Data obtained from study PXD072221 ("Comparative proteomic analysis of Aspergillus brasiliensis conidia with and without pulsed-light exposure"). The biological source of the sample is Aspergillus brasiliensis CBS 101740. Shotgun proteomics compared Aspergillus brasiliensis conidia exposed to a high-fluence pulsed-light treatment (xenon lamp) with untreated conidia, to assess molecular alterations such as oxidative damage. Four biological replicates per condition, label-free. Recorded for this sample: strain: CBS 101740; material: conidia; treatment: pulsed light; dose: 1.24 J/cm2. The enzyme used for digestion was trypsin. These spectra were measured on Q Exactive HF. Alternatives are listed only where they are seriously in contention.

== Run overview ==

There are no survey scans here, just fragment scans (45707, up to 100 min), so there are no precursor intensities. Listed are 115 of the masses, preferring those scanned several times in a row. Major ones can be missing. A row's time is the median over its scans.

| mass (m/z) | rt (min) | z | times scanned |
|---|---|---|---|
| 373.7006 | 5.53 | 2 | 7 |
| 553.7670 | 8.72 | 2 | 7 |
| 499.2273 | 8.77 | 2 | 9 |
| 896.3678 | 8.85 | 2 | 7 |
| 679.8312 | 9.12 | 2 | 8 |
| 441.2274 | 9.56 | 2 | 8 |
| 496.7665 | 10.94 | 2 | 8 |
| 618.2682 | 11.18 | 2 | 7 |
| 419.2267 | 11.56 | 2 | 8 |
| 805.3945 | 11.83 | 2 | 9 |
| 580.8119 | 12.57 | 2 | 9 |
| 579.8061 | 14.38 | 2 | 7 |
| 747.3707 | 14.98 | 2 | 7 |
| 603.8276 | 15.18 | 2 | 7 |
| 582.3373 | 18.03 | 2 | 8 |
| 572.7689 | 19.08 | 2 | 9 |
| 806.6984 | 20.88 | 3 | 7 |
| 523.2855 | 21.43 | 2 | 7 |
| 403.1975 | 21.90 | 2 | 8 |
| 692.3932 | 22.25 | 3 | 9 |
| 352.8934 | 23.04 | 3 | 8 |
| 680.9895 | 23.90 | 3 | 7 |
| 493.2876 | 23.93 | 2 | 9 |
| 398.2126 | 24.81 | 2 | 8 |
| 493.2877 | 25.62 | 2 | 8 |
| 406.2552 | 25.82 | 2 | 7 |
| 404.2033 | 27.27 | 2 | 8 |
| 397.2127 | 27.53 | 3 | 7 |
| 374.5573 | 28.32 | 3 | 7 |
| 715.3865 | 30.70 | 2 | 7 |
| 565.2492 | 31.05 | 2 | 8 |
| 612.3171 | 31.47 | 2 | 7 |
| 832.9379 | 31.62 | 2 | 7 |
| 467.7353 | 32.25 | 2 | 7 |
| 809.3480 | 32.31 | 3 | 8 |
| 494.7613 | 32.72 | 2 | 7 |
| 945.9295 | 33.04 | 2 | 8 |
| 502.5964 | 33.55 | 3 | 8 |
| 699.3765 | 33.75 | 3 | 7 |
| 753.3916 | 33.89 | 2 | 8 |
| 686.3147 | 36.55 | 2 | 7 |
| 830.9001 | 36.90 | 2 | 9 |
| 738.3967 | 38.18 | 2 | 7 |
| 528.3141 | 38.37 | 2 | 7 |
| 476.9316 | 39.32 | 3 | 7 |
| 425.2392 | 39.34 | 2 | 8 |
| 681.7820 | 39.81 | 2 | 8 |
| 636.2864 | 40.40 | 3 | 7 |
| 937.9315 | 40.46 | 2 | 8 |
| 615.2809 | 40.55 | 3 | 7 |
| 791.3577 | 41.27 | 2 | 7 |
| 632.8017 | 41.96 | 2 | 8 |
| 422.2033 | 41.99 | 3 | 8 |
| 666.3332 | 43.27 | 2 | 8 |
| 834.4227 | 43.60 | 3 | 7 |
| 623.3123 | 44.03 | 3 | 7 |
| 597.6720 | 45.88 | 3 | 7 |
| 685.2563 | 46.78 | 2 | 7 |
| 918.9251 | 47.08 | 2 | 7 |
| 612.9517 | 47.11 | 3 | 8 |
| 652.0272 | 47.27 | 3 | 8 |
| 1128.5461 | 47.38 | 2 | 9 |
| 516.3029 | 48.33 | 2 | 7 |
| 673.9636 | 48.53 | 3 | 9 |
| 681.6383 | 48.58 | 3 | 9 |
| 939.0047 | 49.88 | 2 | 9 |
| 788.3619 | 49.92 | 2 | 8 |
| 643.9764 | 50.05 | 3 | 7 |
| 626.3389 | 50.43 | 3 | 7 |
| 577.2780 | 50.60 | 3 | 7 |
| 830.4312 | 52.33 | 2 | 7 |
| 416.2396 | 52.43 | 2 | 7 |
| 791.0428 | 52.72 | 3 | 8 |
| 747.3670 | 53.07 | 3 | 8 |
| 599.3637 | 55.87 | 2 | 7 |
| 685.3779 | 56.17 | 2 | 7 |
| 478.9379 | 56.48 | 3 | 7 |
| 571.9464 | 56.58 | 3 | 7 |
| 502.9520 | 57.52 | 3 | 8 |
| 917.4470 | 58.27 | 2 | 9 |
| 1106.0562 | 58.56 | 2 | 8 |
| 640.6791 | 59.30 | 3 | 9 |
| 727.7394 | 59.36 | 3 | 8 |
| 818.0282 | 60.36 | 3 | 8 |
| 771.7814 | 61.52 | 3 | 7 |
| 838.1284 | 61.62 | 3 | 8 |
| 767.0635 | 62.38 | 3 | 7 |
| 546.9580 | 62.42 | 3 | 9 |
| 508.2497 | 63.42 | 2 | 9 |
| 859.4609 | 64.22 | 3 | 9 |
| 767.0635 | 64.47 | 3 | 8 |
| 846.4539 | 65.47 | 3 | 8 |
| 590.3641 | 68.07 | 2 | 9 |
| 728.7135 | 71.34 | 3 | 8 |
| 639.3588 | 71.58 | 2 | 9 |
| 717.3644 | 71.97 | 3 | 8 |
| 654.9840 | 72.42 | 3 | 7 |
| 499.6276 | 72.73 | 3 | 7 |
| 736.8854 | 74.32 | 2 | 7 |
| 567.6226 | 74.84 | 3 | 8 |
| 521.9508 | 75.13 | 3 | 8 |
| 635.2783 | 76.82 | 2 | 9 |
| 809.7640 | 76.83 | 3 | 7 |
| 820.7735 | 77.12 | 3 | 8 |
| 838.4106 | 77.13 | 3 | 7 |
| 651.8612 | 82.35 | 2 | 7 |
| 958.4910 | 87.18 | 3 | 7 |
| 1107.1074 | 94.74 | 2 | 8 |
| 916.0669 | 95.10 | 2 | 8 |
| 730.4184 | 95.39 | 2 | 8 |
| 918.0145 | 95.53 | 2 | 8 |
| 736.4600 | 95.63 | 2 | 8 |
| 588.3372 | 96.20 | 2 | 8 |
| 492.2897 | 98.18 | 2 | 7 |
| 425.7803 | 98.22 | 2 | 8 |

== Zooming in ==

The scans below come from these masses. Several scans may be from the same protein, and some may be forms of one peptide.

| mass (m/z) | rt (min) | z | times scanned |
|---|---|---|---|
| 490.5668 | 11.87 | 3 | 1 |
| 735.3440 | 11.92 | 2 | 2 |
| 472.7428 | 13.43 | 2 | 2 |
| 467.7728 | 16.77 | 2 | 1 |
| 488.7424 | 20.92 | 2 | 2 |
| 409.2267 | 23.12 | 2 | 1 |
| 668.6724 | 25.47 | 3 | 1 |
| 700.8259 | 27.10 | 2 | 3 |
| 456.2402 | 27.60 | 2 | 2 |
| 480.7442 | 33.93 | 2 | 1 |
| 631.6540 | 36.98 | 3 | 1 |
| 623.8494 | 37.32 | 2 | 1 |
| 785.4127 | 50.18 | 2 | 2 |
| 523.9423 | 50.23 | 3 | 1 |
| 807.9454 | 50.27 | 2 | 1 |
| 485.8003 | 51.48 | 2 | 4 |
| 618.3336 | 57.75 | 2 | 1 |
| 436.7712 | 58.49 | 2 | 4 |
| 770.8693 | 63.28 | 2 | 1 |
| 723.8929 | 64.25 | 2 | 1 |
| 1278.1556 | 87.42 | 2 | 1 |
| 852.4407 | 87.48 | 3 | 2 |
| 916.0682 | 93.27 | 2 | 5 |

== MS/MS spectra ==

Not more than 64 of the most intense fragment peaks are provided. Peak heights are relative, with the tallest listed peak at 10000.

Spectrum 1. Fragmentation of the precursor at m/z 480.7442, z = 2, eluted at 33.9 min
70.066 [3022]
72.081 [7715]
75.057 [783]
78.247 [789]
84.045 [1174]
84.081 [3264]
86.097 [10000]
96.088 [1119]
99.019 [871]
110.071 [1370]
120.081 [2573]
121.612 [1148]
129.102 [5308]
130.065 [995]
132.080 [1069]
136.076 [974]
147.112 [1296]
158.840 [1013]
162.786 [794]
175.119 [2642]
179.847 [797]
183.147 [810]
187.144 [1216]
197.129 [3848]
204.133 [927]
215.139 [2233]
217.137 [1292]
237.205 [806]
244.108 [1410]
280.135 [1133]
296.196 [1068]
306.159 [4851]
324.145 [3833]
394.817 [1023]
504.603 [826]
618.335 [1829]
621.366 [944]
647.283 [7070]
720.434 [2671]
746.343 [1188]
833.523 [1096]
Interpretation: LTVPEDMR
Match probability: 0.95
Competing matches: none found
Source protein: Alpha-mannosidase (ASPBRDRAFT_115517, A0A1L9UVH3)
Peaks accounted for:
70.066 [3022] immonium P
72.081 [7715] immonium V
75.057 [783] unknown
78.247 [789] unknown
84.045 [1174] immonium E-18
84.081 [3264] unknown
86.097 [10000] immonium L/I
96.088 [1119] unknown
99.019 [871] unknown
110.071 [1370] unknown
120.081 [2573] unknown
121.612 [1148] unknown
129.102 [5308] unknown
130.065 [995] unknown
132.080 [1069] unknown
136.076 [974] unknown
147.112 [1296] unknown
158.840 [1013] unknown
162.786 [794] unknown
175.119 [2642] y1
179.847 [797] unknown
183.147 [810] unknown
187.144 [1216] a2
197.129 [3848] b2-18
204.133 [927] unknown
215.139 [2233] b2
217.137 [1292] unknown
237.205 [806] unknown
244.108 [1410] unknown
280.135 [1133] unknown
296.196 [1068] b3-18
306.159 [4851] y2
324.145 [3833] y5^2
394.817 [1023] unknown
504.603 [826] unknown
618.335 [1829] unknown
621.366 [944] unknown
647.283 [7070] y5
720.434 [2671] unknown
746.343 [1188] y6
833.523 [1096] unknown

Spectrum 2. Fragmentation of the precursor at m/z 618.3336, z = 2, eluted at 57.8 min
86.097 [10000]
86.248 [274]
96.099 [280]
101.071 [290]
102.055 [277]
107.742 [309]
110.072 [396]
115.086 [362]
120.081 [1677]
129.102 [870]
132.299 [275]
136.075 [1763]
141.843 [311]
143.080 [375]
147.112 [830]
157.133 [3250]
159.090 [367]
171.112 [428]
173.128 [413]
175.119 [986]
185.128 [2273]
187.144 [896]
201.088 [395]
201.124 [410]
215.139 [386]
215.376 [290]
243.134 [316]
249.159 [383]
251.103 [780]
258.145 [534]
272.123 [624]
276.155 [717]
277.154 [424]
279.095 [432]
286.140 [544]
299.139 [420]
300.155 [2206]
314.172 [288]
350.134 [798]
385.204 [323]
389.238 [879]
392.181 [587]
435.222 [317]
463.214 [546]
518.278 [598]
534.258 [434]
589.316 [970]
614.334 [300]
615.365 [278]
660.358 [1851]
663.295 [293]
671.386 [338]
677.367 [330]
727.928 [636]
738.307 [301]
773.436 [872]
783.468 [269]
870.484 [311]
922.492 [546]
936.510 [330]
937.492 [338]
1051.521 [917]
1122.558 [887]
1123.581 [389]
Interpretation: IADYLAAELEK
Match probability: 0.90
Competing matches: none found
Source protein: Glutamate decarboxylase (ASPBRDRAFT_46120, A0A1L9UAY6)
Peaks accounted for:
86.097 [10000] immonium L/I
86.248 [274] unknown
96.099 [280] unknown
101.071 [290] unknown
102.055 [277] immonium E
107.742 [309] unknown
110.072 [396] unknown
115.086 [362] int AA-28
120.081 [1677] unknown
129.102 [870] y1-18
132.299 [275] unknown
136.075 [1763] immonium Y
141.843 [311] unknown
143.080 [375] int AA
147.112 [830] y1
157.133 [3250] a2
159.090 [367] unknown
171.112 [428] unknown
173.128 [413] unknown
175.119 [986] unknown
185.128 [2273] b2
187.144 [896] unknown
201.088 [395] int AE
201.124 [410] unknown
215.139 [386] int EL-28
215.376 [290] unknown
243.134 [316] int EL
249.159 [383] int YL-28
251.103 [780] int DY-28
258.145 [534] y2-18
272.123 [624] int AAE
276.155 [717] y2
277.154 [424] int YL
279.095 [432] int DY
286.140 [544] unknown
299.139 [420] unknown
300.155 [2206] b3
314.172 [288] int AEL
350.134 [798] int ADY
385.204 [323] int LAAE
389.238 [879] y3
392.181 [587] int DYL
435.222 [317] a4
463.214 [546] b4
518.278 [598] y4
534.258 [434] unknown
589.316 [970] y5
614.334 [300] unknown
615.365 [278] unknown
660.358 [1851] y6
663.295 [293] unknown
671.386 [338] unknown
677.367 [330] unknown
727.928 [636] unknown
738.307 [301] unknown
773.436 [872] y7
783.468 [269] unknown
870.484 [311] unknown
922.492 [546] unknown
936.510 [330] y8
937.492 [338] unknown
1051.521 [917] y9
1122.558 [887] y10
1123.581 [389] unknown

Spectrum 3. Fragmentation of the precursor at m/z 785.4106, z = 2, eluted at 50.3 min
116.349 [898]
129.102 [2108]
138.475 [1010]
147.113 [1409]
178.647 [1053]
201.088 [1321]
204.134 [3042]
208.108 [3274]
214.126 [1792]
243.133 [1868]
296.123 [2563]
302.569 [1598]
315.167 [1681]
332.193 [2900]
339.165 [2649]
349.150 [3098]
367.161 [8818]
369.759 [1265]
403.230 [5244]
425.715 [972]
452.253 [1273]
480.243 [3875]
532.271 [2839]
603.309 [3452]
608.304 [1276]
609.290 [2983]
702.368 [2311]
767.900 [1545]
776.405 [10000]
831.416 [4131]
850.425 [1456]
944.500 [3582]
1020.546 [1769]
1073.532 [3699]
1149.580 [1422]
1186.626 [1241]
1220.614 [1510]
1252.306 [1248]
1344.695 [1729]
Interpretation: QPSALEIEVAEAQGK
Match probability: 0.99
Competing matches: none found
Source protein: Flavodoxin-like domain-containing protein (ASPBRDRAFT_40184, A0A1L9UTN1)
Peaks accounted for:
116.349 [898] unknown
129.102 [2108] y1-18
138.475 [1010] unknown
147.113 [1409] y1
178.647 [1053] unknown
201.088 [1321] int AE
204.134 [3042] y2
208.108 [3274] b2-18
214.126 [1792] unknown
243.133 [1868] int LE
296.123 [2563] b3-17
302.569 [1598] unknown
315.167 [1681] y3-17
332.193 [2900] y3
339.165 [2649] unknown
349.150 [3098] unknown
367.161 [8818] b4-17
369.759 [1265] unknown
403.230 [5244] y4
425.715 [972] unknown
452.253 [1273] unknown
480.243 [3875] b5-17
532.271 [2839] y5
603.309 [3452] y6
608.304 [1276] b6-18
609.290 [2983] b6-17
702.368 [2311] y7
767.900 [1545] unknown
776.405 [10000] parent-18^2
831.416 [4131] y8
850.425 [1456] b8-18
944.500 [3582] y9
1020.546 [1769] b10-18
1073.532 [3699] y10
1149.580 [1422] b11-18
1186.626 [1241] y11
1220.614 [1510] b12-18
1252.306 [1248] unknown
1344.695 [1729] y13

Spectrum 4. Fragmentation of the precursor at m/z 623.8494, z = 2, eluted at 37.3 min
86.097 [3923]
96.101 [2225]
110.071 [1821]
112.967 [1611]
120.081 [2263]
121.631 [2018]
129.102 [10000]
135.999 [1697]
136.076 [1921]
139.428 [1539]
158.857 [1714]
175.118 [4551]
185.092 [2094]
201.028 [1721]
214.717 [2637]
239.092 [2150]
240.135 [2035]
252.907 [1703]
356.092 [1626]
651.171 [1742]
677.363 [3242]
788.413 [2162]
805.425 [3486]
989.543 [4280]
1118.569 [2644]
Interpretation: KEALQALGFGGR
Match probability: 0.90
Competing matches: none found
Source protein: Alpha-mannosidase (ASPBRDRAFT_115517, A0A1L9UVH3)
Peaks accounted for:
86.097 [3923] immonium L/I
96.101 [2225] unknown
110.071 [1821] unknown
112.967 [1611] unknown
120.081 [2263] immonium F
121.631 [2018] unknown
129.102 [10000] unknown
135.999 [1697] unknown
136.076 [1921] unknown
139.428 [1539] unknown
158.857 [1714] unknown
175.118 [4551] y1
185.092 [2094] unknown
201.028 [1721] unknown
214.717 [2637] unknown
239.092 [2150] unknown
240.135 [2035] b2-18
252.907 [1703] unknown
356.092 [1626] unknown
651.171 [1742] unknown
677.363 [3242] y7
788.413 [2162] y8-17
805.425 [3486] y8
989.543 [4280] y10
1118.569 [2644] unknown

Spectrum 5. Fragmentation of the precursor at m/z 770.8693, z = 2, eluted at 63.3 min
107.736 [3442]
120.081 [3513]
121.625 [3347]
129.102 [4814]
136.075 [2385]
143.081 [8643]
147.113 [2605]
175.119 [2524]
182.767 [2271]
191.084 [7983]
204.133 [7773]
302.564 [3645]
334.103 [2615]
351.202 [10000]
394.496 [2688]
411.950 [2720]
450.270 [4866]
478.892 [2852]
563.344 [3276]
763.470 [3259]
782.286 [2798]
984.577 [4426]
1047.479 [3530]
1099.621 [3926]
Interpretation: SMDNDNTSLLVFGK
Match probability: 0.99
Competing matches: none found
Source protein: Alpha-mannosidase (ASPBRDRAFT_115517, A0A1L9UVH3)
Peaks accounted for:
107.736 [3442] unknown
120.081 [3513] immonium F
121.625 [3347] unknown
129.102 [4814] y1-18
136.075 [2385] unknown
143.081 [8643] unknown
147.113 [2605] y1
175.119 [2524] unknown
182.767 [2271] unknown
191.084 [7983] a2
204.133 [7773] y2
302.564 [3645] unknown
334.103 [2615] b3
351.202 [10000] y3
394.496 [2688] unknown
411.950 [2720] unknown
450.270 [4866] y4
478.892 [2852] unknown
563.344 [3276] unknown
763.470 [3259] y7
782.286 [2798] unknown
984.577 [4426] unknown
1047.479 [3530] unknown
1099.621 [3926] unknown

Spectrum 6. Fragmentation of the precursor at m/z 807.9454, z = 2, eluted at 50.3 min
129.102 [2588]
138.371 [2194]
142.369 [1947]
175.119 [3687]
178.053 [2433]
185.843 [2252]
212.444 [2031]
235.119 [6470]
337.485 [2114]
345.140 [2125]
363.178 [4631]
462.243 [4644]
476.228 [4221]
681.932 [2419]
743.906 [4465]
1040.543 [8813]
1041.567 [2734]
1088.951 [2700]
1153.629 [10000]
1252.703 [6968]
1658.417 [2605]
Interpretation: GAPHVIGQYYQLIR
Match probability: 0.90
Competing matches: none found
Source protein: Glutamate decarboxylase (ASPBRDRAFT_46120, A0A1L9UAY6)
Peaks accounted for:
129.102 [2588] unknown
138.371 [2194] unknown
142.369 [1947] unknown
175.119 [3687] y1
178.053 [2433] unknown
185.843 [2252] unknown
212.444 [2031] unknown
235.119 [6470] int PH
337.485 [2114] unknown
345.140 [2125] unknown
363.178 [4631] b4
462.243 [4644] b5
476.228 [4221] unknown
681.932 [2419] unknown
743.906 [4465] y12^2
1040.543 [8813] y8
1041.567 [2734] unknown
1088.951 [2700] unknown
1153.629 [10000] y9
1252.703 [6968] y10
1658.417 [2605] unknown

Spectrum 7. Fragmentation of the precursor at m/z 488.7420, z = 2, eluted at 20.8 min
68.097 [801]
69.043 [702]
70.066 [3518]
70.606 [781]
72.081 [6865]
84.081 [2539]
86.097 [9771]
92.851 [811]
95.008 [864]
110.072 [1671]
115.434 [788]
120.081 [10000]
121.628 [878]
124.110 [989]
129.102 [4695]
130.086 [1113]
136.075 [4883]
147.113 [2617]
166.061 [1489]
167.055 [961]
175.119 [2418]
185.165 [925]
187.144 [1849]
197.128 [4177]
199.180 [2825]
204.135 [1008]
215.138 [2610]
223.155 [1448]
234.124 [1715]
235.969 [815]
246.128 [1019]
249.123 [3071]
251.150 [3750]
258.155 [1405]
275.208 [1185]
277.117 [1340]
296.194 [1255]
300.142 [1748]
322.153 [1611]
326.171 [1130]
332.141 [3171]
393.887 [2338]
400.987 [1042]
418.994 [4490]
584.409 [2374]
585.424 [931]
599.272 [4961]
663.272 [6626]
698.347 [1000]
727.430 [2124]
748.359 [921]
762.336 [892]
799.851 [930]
Against scan 1, the neutral mass is about 16.00 Da heavier. The peaks in common include scan 1's b2 and y1. Shifted by that mass, divided by the ion's charge: that scan's y2 to 322.153, y5 to 663.272, y5^2 to 332.141, y6 to 762.336.
Interpretation: LTVPEDM[Oxidation]R
Match probability: 0.95
Competing matches: none found
Source protein: Alpha-mannosidase (ASPBRDRAFT_115517, A0A1L9UVH3)
Peaks accounted for:
68.097 [801] unknown
69.043 [702] unknown
70.066 [3518] immonium P
70.606 [781] unknown
72.081 [6865] immonium V
84.081 [2539] unknown
86.097 [9771] immonium L/I
92.851 [811] unknown
95.008 [864] unknown
110.072 [1671] unknown
115.434 [788] unknown
120.081 [10000] unknown
121.628 [878] unknown
124.110 [989] unknown
129.102 [4695] unknown
130.086 [1113] unknown
136.075 [4883] unknown
147.113 [2617] unknown
166.061 [1489] unknown
167.055 [961] unknown
175.119 [2418] y1
185.165 [925] unknown
187.144 [1849] a2
197.128 [4177] b2-18
199.180 [2825] unknown
204.135 [1008] unknown
215.138 [2610] b2
223.155 [1448] unknown
234.124 [1715] unknown
235.969 [815] unknown
246.128 [1019] unknown
249.123 [3071] unknown
251.150 [3750] unknown
258.155 [1405] y2-64
275.208 [1185] unknown
277.117 [1340] unknown
296.194 [1255] b3-18
300.142 [1748] y5-64^2
322.153 [1611] y2
326.171 [1130] int VPE
332.141 [3171] y5^2
393.887 [2338] unknown
400.987 [1042] unknown
418.994 [4490] unknown
584.409 [2374] unknown
585.424 [931] unknown
599.272 [4961] y5-64
663.272 [6626] y5
698.347 [1000] y6-64
727.430 [2124] unknown
748.359 [921] unknown
762.336 [892] y6
799.851 [930] unknown

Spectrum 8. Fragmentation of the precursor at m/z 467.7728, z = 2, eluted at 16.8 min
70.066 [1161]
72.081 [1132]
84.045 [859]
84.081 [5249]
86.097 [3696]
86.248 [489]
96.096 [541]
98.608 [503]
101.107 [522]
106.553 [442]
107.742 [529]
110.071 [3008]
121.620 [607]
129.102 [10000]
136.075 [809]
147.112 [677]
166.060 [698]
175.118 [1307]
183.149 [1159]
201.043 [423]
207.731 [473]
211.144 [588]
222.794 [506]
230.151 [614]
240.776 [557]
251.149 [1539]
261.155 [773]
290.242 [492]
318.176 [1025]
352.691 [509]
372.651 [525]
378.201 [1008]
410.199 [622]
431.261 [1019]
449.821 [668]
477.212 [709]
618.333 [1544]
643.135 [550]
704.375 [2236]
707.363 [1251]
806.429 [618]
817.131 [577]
Interpretation: KVFEIGNK
Match probability: 0.99
Competing matches: none found
Source protein: Alpha-mannosidase (ASPBRDRAFT_115517, A0A1L9UVH3)
Peaks accounted for:
70.066 [1161] unknown
72.081 [1132] immonium V
84.045 [859] immonium E-18
84.081 [5249] immonium K-17
86.097 [3696] immonium L/I
86.248 [489] unknown
96.096 [541] unknown
98.608 [503] unknown
101.107 [522] a1
106.553 [442] unknown
107.742 [529] unknown
110.071 [3008] unknown
121.620 [607] unknown
129.102 [10000] y1-18
136.075 [809] unknown
147.112 [677] y1
166.060 [698] unknown
175.118 [1307] unknown
183.149 [1159] unknown
201.043 [423] unknown
207.731 [473] unknown
211.144 [588] b2-17
222.794 [506] unknown
230.151 [614] unknown
240.776 [557] unknown
251.149 [1539] unknown
261.155 [773] y2
290.242 [492] unknown
318.176 [1025] y3
352.691 [509] unknown
372.651 [525] unknown
378.201 [1008] unknown
410.199 [622] unknown
431.261 [1019] y4
449.821 [668] unknown
477.212 [709] unknown
618.333 [1544] unknown
643.135 [550] unknown
704.375 [2236] unknown
707.363 [1251] y6
806.429 [618] y7
817.131 [577] unknown

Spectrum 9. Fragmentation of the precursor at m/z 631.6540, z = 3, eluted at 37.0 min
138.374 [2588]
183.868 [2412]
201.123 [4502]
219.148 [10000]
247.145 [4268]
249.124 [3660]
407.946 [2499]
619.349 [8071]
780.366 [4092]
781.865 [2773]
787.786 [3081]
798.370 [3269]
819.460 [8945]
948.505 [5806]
Interpretation: STGHGASSLFESLTSQKR
Match probability: 0.60
Competing matches: none found
Source protein: Uncharacterized protein (ASPBRDRAFT_44218, A0A1L9UHZ8), if the peptide is right
Peaks accounted for:
138.374 [2588] unknown
183.868 [2412] unknown
201.123 [4502] int SL
219.148 [10000] unknown
247.145 [4268] unknown
249.124 [3660] unknown
407.946 [2499] unknown
619.349 [8071] y5
780.366 [4092] b9-18
781.865 [2773] unknown
787.786 [3081] unknown
798.370 [3269] b9
819.460 [8945] y7
948.505 [5806] y8

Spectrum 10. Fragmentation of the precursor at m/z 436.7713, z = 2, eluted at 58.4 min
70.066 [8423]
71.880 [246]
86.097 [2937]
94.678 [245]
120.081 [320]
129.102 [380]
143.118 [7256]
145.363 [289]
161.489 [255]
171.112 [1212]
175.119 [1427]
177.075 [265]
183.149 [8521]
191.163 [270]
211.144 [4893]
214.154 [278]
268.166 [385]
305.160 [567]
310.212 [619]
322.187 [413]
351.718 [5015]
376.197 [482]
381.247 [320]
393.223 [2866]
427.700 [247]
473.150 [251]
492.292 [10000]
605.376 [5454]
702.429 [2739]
Interpretation: GLPLVAFR
Match probability: 0.99
Competing matches: none found
Source protein: Glutamate decarboxylase (ASPBRDRAFT_46120, A0A1L9UAY6)
Peaks accounted for:
70.066 [8423] immonium P
71.880 [246] unknown
86.097 [2937] immonium L/I
94.678 [245] unknown
120.081 [320] immonium F
129.102 [380] unknown
143.118 [7256] a2
145.363 [289] unknown
161.489 [255] unknown
171.112 [1212] b2
175.119 [1427] y1
177.075 [265] unknown
183.149 [8521] int LP-28
191.163 [270] unknown
211.144 [4893] int LP
214.154 [278] unknown
268.166 [385] b3
305.160 [567] y2-17
310.212 [619] int PLV
322.187 [413] y2
351.718 [5015] y6^2
376.197 [482] y3-17
381.247 [320] b4
393.223 [2866] y3
427.700 [247] unknown
473.150 [251] unknown
492.292 [10000] y4
605.376 [5454] y5
702.429 [2739] y6

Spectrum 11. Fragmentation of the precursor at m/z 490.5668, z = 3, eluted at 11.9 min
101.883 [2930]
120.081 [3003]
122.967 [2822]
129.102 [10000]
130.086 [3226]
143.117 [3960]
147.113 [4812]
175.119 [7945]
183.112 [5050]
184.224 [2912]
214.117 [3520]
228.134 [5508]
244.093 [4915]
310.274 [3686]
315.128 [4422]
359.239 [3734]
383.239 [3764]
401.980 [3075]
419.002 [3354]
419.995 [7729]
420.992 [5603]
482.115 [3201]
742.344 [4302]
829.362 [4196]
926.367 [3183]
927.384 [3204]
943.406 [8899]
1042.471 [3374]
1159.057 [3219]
Interpretation: LNEAVNSDEDHVK
Match probability: 0.99
Competing matches: none found
Source protein: Alpha-mannosidase (ASPBRDRAFT_115517, A0A1L9UVH3)
Peaks accounted for:
101.883 [2930] unknown
120.081 [3003] unknown
122.967 [2822] unknown
129.102 [10000] y1-18
130.086 [3226] y1-17
143.117 [3960] unknown
147.113 [4812] y1
175.119 [7945] unknown
183.112 [5050] unknown
184.224 [2912] unknown
214.117 [3520] unknown
228.134 [5508] b2
244.093 [4915] unknown
310.274 [3686] unknown
315.128 [4422] int NEA
359.239 [3734] unknown
383.239 [3764] y3
401.980 [3075] unknown
419.002 [3354] unknown
419.995 [7729] unknown
420.992 [5603] unknown
482.115 [3201] unknown
742.344 [4302] y6
829.362 [4196] y7
926.367 [3183] y8-17
927.384 [3204] unknown
943.406 [8899] y8
1042.471 [3374] y9
1159.057 [3219] unknown

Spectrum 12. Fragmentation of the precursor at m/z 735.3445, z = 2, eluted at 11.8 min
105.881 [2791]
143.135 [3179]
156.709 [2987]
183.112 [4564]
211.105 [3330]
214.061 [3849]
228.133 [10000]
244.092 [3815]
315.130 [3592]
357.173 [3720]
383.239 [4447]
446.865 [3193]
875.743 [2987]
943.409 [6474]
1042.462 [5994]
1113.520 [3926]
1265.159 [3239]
The same neutral mass as scan 11, in a different charge state and at about the same time. Recurring here: scan 11's b2, y3, y8 and y9.
Interpretation: LNEAVNSDEDHVK
Match probability: 0.90
Competing matches: none found
Source protein: Alpha-mannosidase (ASPBRDRAFT_115517, A0A1L9UVH3)
Peaks accounted for:
105.881 [2791] unknown
143.135 [3179] unknown
156.709 [2987] unknown
183.112 [4564] unknown
211.105 [3330] b2-17
214.061 [3849] unknown
228.133 [10000] b2
244.092 [3815] int NE
315.130 [3592] int NEA
357.173 [3720] b3
383.239 [4447] y3
446.865 [3193] unknown
875.743 [2987] unknown
943.409 [6474] y8
1042.462 [5994] y9
1113.520 [3926] y10
1265.159 [3239] unknown

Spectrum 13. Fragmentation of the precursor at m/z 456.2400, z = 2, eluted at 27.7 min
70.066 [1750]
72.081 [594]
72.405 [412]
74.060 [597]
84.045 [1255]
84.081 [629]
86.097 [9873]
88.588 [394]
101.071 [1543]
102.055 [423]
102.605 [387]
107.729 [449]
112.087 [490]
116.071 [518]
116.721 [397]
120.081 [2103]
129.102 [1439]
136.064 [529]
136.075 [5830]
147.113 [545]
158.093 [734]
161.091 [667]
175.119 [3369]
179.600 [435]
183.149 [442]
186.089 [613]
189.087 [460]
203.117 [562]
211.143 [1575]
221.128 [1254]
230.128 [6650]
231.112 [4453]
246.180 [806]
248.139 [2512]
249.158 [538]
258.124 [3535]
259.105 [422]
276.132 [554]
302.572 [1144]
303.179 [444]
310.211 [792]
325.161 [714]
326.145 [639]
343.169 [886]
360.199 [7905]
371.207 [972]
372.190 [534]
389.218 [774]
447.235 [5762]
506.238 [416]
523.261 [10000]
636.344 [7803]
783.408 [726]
Interpretation: QFLYGQR
Match probability: 0.99
Competing matches: none found
Source protein: Alpha-mannosidase (ASPBRDRAFT_115517, A0A1L9UVH3)
Peaks accounted for:
70.066 [1750] unknown
72.081 [594] unknown
72.405 [412] unknown
74.060 [597] unknown
84.045 [1255] immonium Q-17
84.081 [629] unknown
86.097 [9873] immonium L/I
88.588 [394] unknown
101.071 [1543] a1
102.055 [423] unknown
102.605 [387] unknown
107.729 [449] unknown
112.087 [490] immonium R-17
116.071 [518] unknown
116.721 [397] unknown
120.081 [2103] immonium F
129.102 [1439] unknown
136.064 [529] unknown
136.075 [5830] immonium Y
147.113 [545] unknown
158.093 [734] y1-17
161.091 [667] unknown
175.119 [3369] y1
179.600 [435] unknown
183.149 [442] unknown
186.089 [613] unknown
189.087 [460] unknown
203.117 [562] unknown
211.143 [1575] unknown
221.128 [1254] unknown
230.128 [6650] unknown
231.112 [4453] unknown
246.180 [806] unknown
248.139 [2512] a2
249.158 [538] unknown
258.124 [3535] b2-18
259.105 [422] b2-17
276.132 [554] b2
302.572 [1144] unknown
303.179 [444] y2
310.211 [792] unknown
325.161 [714] unknown
326.145 [639] unknown
343.169 [886] y3-17
360.199 [7905] y3
371.207 [972] b3-18
372.190 [534] b3-17
389.218 [774] b3
447.235 [5762] parent-18^2
506.238 [416] y4-17
523.261 [10000] y4
636.344 [7803] y5
783.408 [726] y6

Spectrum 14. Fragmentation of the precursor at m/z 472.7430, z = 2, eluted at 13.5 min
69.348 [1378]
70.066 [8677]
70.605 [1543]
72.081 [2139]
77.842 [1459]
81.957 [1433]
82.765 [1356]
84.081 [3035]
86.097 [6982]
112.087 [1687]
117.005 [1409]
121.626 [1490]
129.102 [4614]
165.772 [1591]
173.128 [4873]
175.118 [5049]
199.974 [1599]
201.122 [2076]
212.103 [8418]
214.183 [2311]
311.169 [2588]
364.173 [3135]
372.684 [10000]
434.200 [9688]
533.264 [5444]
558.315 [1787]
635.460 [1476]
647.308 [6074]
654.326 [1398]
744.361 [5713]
Interpretation: LSPNVGSDR
Match probability: 0.99
Competing matches: none found
Source protein: Uncharacterized protein (ASPBRDRAFT_133784, A0A1L9U927)
Peaks accounted for:
69.348 [1378] unknown
70.066 [8677] immonium P
70.605 [1543] unknown
72.081 [2139] immonium V
77.842 [1459] unknown
81.957 [1433] unknown
82.765 [1356] unknown
84.081 [3035] unknown
86.097 [6982] immonium L/I
112.087 [1687] immonium R-17
117.005 [1409] unknown
121.626 [1490] unknown
129.102 [4614] unknown
165.772 [1591] unknown
173.128 [4873] a2
175.118 [5049] y1
199.974 [1599] unknown
201.122 [2076] b2
212.103 [8418] int PN
214.183 [2311] unknown
311.169 [2588] int PNV
364.173 [3135] y7-17^2
372.684 [10000] y7^2
434.200 [9688] y4
533.264 [5444] y5
558.315 [1787] unknown
635.460 [1476] unknown
647.308 [6074] y6
654.326 [1398] unknown
744.361 [5713] y7

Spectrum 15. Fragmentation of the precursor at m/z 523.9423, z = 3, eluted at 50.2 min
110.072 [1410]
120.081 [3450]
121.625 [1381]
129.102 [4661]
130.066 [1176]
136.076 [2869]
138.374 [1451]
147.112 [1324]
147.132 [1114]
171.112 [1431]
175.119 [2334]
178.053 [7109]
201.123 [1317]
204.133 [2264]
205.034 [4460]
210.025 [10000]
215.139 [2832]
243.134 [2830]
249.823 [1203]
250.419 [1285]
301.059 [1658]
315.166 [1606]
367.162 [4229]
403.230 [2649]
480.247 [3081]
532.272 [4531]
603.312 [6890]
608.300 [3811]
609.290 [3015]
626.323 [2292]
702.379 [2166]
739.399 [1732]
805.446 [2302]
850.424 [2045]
The same neutral mass as scan 3, at another charge and at about the same time. Shared peaks include that scan's y1, y2, y4, y5, y6 and y7.
Interpretation: QPSALEIEVAEAQGK
Match probability: 0.99
Competing matches: none found
Source protein: Flavodoxin-like domain-containing protein (ASPBRDRAFT_40184, A0A1L9UTN1)
Peaks accounted for:
110.072 [1410] unknown
120.081 [3450] unknown
121.625 [1381] unknown
129.102 [4661] y1-18
130.066 [1176] unknown
136.076 [2869] unknown
138.374 [1451] unknown
147.112 [1324] y1
147.132 [1114] unknown
171.112 [1431] int VA
175.119 [2334] unknown
178.053 [7109] unknown
201.123 [1317] unknown
204.133 [2264] y2
205.034 [4460] unknown
210.025 [10000] unknown
215.139 [2832] int LE-28
243.134 [2830] int LE
249.823 [1203] unknown
250.419 [1285] unknown
301.059 [1658] unknown
315.166 [1606] y3-17
367.162 [4229] b4-17
403.230 [2649] y4
480.247 [3081] b5-17
532.272 [4531] y5
603.312 [6890] y6
608.300 [3811] b6-18
609.290 [3015] b6-17
626.323 [2292] b6
702.379 [2166] y7
739.399 [1732] b7
805.446 [2302] unknown
850.424 [2045] b8-18

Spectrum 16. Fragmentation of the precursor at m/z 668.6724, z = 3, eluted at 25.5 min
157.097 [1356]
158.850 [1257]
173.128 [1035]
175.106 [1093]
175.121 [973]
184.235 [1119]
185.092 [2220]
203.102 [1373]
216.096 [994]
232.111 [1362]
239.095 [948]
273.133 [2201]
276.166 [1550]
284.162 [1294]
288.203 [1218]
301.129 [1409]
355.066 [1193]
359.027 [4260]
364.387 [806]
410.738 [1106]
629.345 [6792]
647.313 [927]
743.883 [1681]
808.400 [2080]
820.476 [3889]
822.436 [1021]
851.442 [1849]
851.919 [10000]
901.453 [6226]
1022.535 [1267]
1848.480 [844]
Interpretation: TTVSENDPNRVSVVTETR
Match probability: 0.90
Competing matches: none found
Source protein: Alpha-mannosidase (ASPBRDRAFT_115517, A0A1L9UVH3)
Peaks accounted for:
157.097 [1356] unknown
158.850 [1257] unknown
173.128 [1035] unknown
175.106 [1093] a2
175.121 [973] y1
184.235 [1119] unknown
185.092 [2220] b2-18
203.102 [1373] b2
216.096 [994] unknown
232.111 [1362] unknown
239.095 [948] unknown
273.133 [2201] unknown
276.166 [1550] y2
284.162 [1294] b3-18
288.203 [1218] unknown
301.129 [1409] unknown
355.066 [1193] unknown
359.027 [4260] unknown
364.387 [806] unknown
410.738 [1106] unknown
629.345 [6792] y11^2
647.313 [927] unknown
743.883 [1681] y13^2
808.400 [2080] y14^2
820.476 [3889] unknown
822.436 [1021] unknown
851.442 [1849] unknown
851.919 [10000] y15^2
901.453 [6226] y16^2
1022.535 [1267] unknown
1848.480 [844] unknown

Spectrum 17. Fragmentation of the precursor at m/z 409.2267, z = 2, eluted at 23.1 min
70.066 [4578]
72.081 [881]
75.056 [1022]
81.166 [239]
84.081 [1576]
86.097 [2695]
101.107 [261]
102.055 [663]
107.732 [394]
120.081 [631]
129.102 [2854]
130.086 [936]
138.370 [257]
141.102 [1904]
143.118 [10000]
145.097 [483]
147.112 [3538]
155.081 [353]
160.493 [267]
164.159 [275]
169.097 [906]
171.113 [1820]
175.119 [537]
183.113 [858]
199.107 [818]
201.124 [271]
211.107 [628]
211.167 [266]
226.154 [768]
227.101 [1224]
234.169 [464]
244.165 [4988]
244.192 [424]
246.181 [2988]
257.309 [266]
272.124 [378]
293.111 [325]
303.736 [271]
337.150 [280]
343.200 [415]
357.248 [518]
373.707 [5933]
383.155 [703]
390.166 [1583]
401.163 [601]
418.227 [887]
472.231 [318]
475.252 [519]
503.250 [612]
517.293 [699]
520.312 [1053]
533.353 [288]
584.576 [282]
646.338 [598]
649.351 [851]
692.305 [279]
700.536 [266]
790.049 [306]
Interpretation: APEYLPK
Match probability: 0.99
Competing matches: none found
Source protein: Glutamate decarboxylase (ASPBRDRAFT_46120, A0A1L9UAY6)
Peaks accounted for:
70.066 [4578] immonium P
72.081 [881] unknown
75.056 [1022] unknown
81.166 [239] unknown
84.081 [1576] immonium K-17
86.097 [2695] immonium L/I
101.107 [261] immonium K
102.055 [663] immonium E
107.732 [394] unknown
120.081 [631] unknown
129.102 [2854] y1-18
130.086 [936] y1-17
138.370 [257] unknown
141.102 [1904] a2
143.118 [10000] unknown
145.097 [483] unknown
147.112 [3538] y1
155.081 [353] unknown
160.493 [267] unknown
164.159 [275] unknown
169.097 [906] b2
171.113 [1820] unknown
175.119 [537] unknown
183.113 [858] unknown
199.107 [818] int PE-28
201.124 [271] unknown
211.107 [628] unknown
211.167 [266] unknown
226.154 [768] y2-18
227.101 [1224] int PE
234.169 [464] unknown
244.165 [4988] y2
244.192 [424] unknown
246.181 [2988] unknown
257.309 [266] unknown
272.124 [378] unknown
293.111 [325] int EY
303.736 [271] unknown
337.150 [280] unknown
343.200 [415] unknown
357.248 [518] y3
373.707 [5933] y6^2
383.155 [703] unknown
390.166 [1583] int PEY
401.163 [601] unknown
418.227 [887] unknown
472.231 [318] unknown
475.252 [519] unknown
503.250 [612] int PEYL
517.293 [699] unknown
520.312 [1053] y4
533.353 [288] unknown
584.576 [282] unknown
646.338 [598] unknown
649.351 [851] y5
692.305 [279] unknown
700.536 [266] unknown
790.049 [306] unknown

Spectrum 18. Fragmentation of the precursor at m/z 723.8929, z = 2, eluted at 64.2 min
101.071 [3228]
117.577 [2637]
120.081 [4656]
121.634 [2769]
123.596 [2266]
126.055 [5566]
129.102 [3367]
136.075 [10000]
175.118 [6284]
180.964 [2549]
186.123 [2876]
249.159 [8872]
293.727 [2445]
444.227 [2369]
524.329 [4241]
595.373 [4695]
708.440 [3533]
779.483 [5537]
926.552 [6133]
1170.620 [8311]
Interpretation: LYDEFALAHVLR
Match probability: 0.99
Competing matches: none found
Source protein: Glutamate decarboxylase (ASPBRDRAFT_46120, A0A1L9UAY6)
Peaks accounted for:
101.071 [3228] unknown
117.577 [2637] unknown
120.081 [4656] immonium F
121.634 [2769] unknown
123.596 [2266] unknown
126.055 [5566] unknown
129.102 [3367] unknown
136.075 [10000] immonium Y
175.118 [6284] y1
180.964 [2549] unknown
186.123 [2876] unknown
249.159 [8872] a2
293.727 [2445] unknown
444.227 [2369] unknown
524.329 [4241] y4
595.373 [4695] y5
708.440 [3533] y6
779.483 [5537] y7
926.552 [6133] y8
1170.620 [8311] y10

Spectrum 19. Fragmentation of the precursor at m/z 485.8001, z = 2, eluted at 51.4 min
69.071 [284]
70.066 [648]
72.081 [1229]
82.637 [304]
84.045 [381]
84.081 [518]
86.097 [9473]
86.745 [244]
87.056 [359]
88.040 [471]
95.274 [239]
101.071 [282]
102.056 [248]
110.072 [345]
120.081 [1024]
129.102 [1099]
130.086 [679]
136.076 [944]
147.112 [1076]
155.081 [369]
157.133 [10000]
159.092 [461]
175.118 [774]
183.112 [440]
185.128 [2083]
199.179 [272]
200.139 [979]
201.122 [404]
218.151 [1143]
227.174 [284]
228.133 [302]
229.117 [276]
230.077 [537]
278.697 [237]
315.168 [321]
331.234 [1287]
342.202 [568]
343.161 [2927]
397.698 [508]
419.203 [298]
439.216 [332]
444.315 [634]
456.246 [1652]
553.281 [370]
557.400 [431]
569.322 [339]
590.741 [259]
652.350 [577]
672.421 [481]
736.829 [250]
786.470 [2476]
Interpretation: AINDLLIAK
Match probability: 0.99
Competing matches: none found
Source protein: Glutamate decarboxylase (ASPBRDRAFT_46120, A0A1L9UAY6)
Peaks accounted for:
69.071 [284] unknown
70.066 [648] unknown
72.081 [1229] unknown
82.637 [304] unknown
84.045 [381] unknown
84.081 [518] immonium K-17
86.097 [9473] immonium L/I
86.745 [244] unknown
87.056 [359] immonium N
88.040 [471] immonium D
95.274 [239] unknown
101.071 [282] unknown
102.056 [248] unknown
110.072 [345] unknown
120.081 [1024] unknown
129.102 [1099] y1-18
130.086 [679] y1-17
136.076 [944] unknown
147.112 [1076] y1
155.081 [369] unknown
157.133 [10000] a2
159.092 [461] unknown
175.118 [774] unknown
183.112 [440] unknown
185.128 [2083] b2
199.179 [272] int LL-28
200.139 [979] y2-18
201.122 [404] y2-17
218.151 [1143] y2
227.174 [284] int LL
228.133 [302] int IN
229.117 [276] int DL
230.077 [537] int ND
278.697 [237] unknown
315.168 [321] unknown
331.234 [1287] y3
342.202 [568] int DLL
343.161 [2927] int IND
397.698 [508] unknown
419.203 [298] unknown
439.216 [332] unknown
444.315 [634] y4
456.246 [1652] int INDL
553.281 [370] unknown
557.400 [431] y5
569.322 [339] unknown
590.741 [259] unknown
652.350 [577] unknown
672.421 [481] y6
736.829 [250] unknown
786.470 [2476] y7

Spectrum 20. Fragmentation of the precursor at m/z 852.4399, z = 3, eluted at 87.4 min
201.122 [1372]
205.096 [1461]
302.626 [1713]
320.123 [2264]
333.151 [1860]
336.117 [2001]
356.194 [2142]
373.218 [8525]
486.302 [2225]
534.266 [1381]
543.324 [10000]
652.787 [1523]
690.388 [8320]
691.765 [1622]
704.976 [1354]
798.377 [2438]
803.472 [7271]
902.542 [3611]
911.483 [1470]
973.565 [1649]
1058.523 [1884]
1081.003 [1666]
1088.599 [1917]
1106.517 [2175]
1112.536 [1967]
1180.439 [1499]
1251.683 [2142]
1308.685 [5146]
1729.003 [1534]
Interpretation: SSYPVAEADTLLGYDAVLFGIPTR
Match probability: 0.99
Competing matches: none found
Source protein: Flavodoxin-like domain-containing protein (ASPBRDRAFT_40184, A0A1L9UTN1)
Peaks accounted for:
201.122 [1372] unknown
205.096 [1461] int FG
302.626 [1713] unknown
320.123 [2264] b3-18
333.151 [1860] unknown
336.117 [2001] int GYD
356.194 [2142] y3-17
373.218 [8525] y3
486.302 [2225] y4
534.266 [1381] unknown
543.324 [10000] y5
652.787 [1523] unknown
690.388 [8320] y6
691.765 [1622] unknown
704.976 [1354] unknown
798.377 [2438] unknown
803.472 [7271] y7
902.542 [3611] y8
911.483 [1470] y17^2
973.565 [1649] y9
1058.523 [1884] unknown
1081.003 [1666] unknown
1088.599 [1917] y10
1106.517 [2175] unknown
1112.536 [1967] unknown
1180.439 [1499] unknown
1251.683 [2142] y11
1308.685 [5146] y12
1729.003 [1534] unknown

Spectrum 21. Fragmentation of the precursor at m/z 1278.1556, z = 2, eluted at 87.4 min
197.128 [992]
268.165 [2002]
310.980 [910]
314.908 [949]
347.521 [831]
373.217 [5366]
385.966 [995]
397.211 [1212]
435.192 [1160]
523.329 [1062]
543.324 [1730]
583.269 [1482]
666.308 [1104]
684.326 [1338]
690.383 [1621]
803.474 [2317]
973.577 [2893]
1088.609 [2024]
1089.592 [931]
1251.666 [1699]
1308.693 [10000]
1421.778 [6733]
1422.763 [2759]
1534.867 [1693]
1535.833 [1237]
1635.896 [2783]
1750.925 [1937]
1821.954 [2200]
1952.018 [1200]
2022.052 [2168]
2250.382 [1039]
The same neutral mass as scan 20, in a different charge state and at about the same time. Shared peaks include that scan's y3, y5, y6, y7, y9, y10, y11 and y12.
Interpretation: SSYPVAEADTLLGYDAVLFGIPTR
Match probability: 0.99
Competing matches: none found
Source protein: Flavodoxin-like domain-containing protein (ASPBRDRAFT_40184, A0A1L9UTN1)
Peaks accounted for:
197.128 [992] int PV
268.165 [2002] int PVA
310.980 [910] unknown
314.908 [949] unknown
347.521 [831] unknown
373.217 [5366] y3
385.966 [995] unknown
397.211 [1212] unknown
435.192 [1160] b4
523.329 [1062] unknown
543.324 [1730] y5
583.269 [1482] int PVAEAD
666.308 [1104] unknown
684.326 [1338] unknown
690.383 [1621] y6
803.474 [2317] y7
973.577 [2893] y9
1088.609 [2024] y10
1089.592 [931] unknown
1251.666 [1699] y11
1308.693 [10000] y12
1421.778 [6733] y13
1422.763 [2759] unknown
1534.867 [1693] y14
1535.833 [1237] unknown
1635.896 [2783] y15
1750.925 [1937] y16
1821.954 [2200] y17
1952.018 [1200] unknown
2022.052 [2168] y19
2250.382 [1039] unknown

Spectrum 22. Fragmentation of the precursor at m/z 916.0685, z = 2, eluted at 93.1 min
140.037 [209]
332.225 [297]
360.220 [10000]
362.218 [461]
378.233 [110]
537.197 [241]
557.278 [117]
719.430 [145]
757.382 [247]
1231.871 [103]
Interpretation: none found

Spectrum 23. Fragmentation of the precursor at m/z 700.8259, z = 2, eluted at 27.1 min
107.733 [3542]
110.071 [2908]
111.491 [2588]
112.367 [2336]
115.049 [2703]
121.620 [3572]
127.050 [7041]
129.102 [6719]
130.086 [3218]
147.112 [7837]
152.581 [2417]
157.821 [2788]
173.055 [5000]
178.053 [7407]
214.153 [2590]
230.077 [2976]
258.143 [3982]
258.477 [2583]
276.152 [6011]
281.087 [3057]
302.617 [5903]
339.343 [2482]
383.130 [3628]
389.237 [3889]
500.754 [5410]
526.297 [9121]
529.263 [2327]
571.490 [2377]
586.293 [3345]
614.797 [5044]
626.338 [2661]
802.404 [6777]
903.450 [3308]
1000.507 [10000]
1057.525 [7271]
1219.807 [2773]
Interpretation: GDGGGGPTFEHLEK
Match probability: 0.99
Competing matches: none found
Source protein: Alpha-mannosidase (ASPBRDRAFT_115517, A0A1L9UVH3)
Peaks accounted for:
107.733 [3542] unknown
110.071 [2908] immonium H
111.491 [2588] unknown
112.367 [2336] unknown
115.049 [2703] int GG
121.620 [3572] unknown
127.050 [7041] unknown
129.102 [6719] y1-18
130.086 [3218] y1-17
147.112 [7837] y1
152.581 [2417] unknown
157.821 [2788] unknown
173.055 [5000] b2
178.053 [7407] unknown
214.153 [2590] unknown
230.077 [2976] b3
258.143 [3982] y2-18
258.477 [2583] unknown
276.152 [6011] y2
281.087 [3057] unknown
302.617 [5903] unknown
339.343 [2482] unknown
383.130 [3628] b6-18
389.237 [3889] y3
500.754 [5410] y8^2
526.297 [9121] y4
529.263 [2327] y9^2
571.490 [2377] unknown
586.293 [3345] y11^2
614.797 [5044] y12^2
626.338 [2661] unknown
802.404 [6777] y6
903.450 [3308] y7
1000.507 [10000] y8
1057.525 [7271] y9
1219.807 [2773] unknown

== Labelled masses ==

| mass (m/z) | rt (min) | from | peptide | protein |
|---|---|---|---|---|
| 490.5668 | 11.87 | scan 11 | LNEAVNSDEDHVK | Alpha-mannosidase (A0A1L9UVH3) |
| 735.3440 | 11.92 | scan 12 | LNEAVNSDEDHVK | Alpha-mannosidase (A0A1L9UVH3) |
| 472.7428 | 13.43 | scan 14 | LSPNVGSDR | Uncharacterized protein (A0A1L9U927) |
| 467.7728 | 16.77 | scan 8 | KVFEIGNK | Alpha-mannosidase (A0A1L9UVH3) |
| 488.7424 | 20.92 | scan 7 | LTVPEDM[Oxidation]R | Alpha-mannosidase (A0A1L9UVH3) |
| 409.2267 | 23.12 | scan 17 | APEYLPK | Glutamate decarboxylase (A0A1L9UAY6) |
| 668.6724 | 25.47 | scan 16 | TTVSENDPNRVSVVTETR | Alpha-mannosidase (A0A1L9UVH3) |
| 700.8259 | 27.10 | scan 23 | GDGGGGPTFEHLEK | Alpha-mannosidase (A0A1L9UVH3) |
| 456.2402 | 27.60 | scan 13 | QFLYGQR | Alpha-mannosidase (A0A1L9UVH3) |
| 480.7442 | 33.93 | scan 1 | LTVPEDMR | Alpha-mannosidase (A0A1L9UVH3) |
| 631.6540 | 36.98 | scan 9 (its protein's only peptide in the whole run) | STGHGASSLFESLTSQKR (uncertain) | Uncharacterized protein (A0A1L9UHZ8), if the peptide is right (rests on one peptide) |
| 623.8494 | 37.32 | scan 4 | KEALQALGFGGR | Alpha-mannosidase (A0A1L9UVH3) |
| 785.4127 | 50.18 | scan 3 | QPSALEIEVAEAQGK | Flavodoxin-like domain-containing protein (A0A1L9UTN1) |
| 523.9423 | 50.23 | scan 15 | QPSALEIEVAEAQGK | Flavodoxin-like domain-containing protein (A0A1L9UTN1) |
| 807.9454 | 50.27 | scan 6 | GAPHVIGQYYQLIR | Glutamate decarboxylase (A0A1L9UAY6) |
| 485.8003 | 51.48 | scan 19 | AINDLLIAK | Glutamate decarboxylase (A0A1L9UAY6) |
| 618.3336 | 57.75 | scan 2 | IADYLAAELEK | Glutamate decarboxylase (A0A1L9UAY6) |
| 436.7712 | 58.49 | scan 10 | GLPLVAFR | Glutamate decarboxylase (A0A1L9UAY6) |
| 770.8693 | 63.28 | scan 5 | SMDNDNTSLLVFGK | Alpha-mannosidase (A0A1L9UVH3) |
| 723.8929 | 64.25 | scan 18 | LYDEFALAHVLR | Glutamate decarboxylase (A0A1L9UAY6) |
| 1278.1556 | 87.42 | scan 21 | SSYPVAEADTLLGYDAVLFGIPTR | Flavodoxin-like domain-containing protein (A0A1L9UTN1) |
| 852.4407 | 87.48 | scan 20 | SSYPVAEADTLLGYDAVLFGIPTR | Flavodoxin-like domain-containing protein (A0A1L9UTN1) |
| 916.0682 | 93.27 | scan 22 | not assigned | - |

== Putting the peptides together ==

- Scans 1, 4, 5, 7, 8, 11, 12, 13, 16 and 23: 8 peptides of Alpha-mannosidase (ASPBRDRAFT_115517, A0A1L9UVH3). These scans cover residues 51-63, 107-114, 380-386, 479-506, 639-646, 649-660 and 796-813 of its 1089 residues.
- Scans 2, 6, 10, 17, 18 and 19: 6 peptides of Glutamate decarboxylase (ASPBRDRAFT_46120, A0A1L9UAY6). These scans cover residues 242-250, 307-313, 336-349, 365-375, 388-395 and 403-414 of its 509 residues.
- Scans 3, 15, 20 and 21: 2 peptides of Flavodoxin-like domain-containing protein (ASPBRDRAFT_40184, A0A1L9UTN1). These scans cover residues 57-80 and 177-191 of its 203 residues.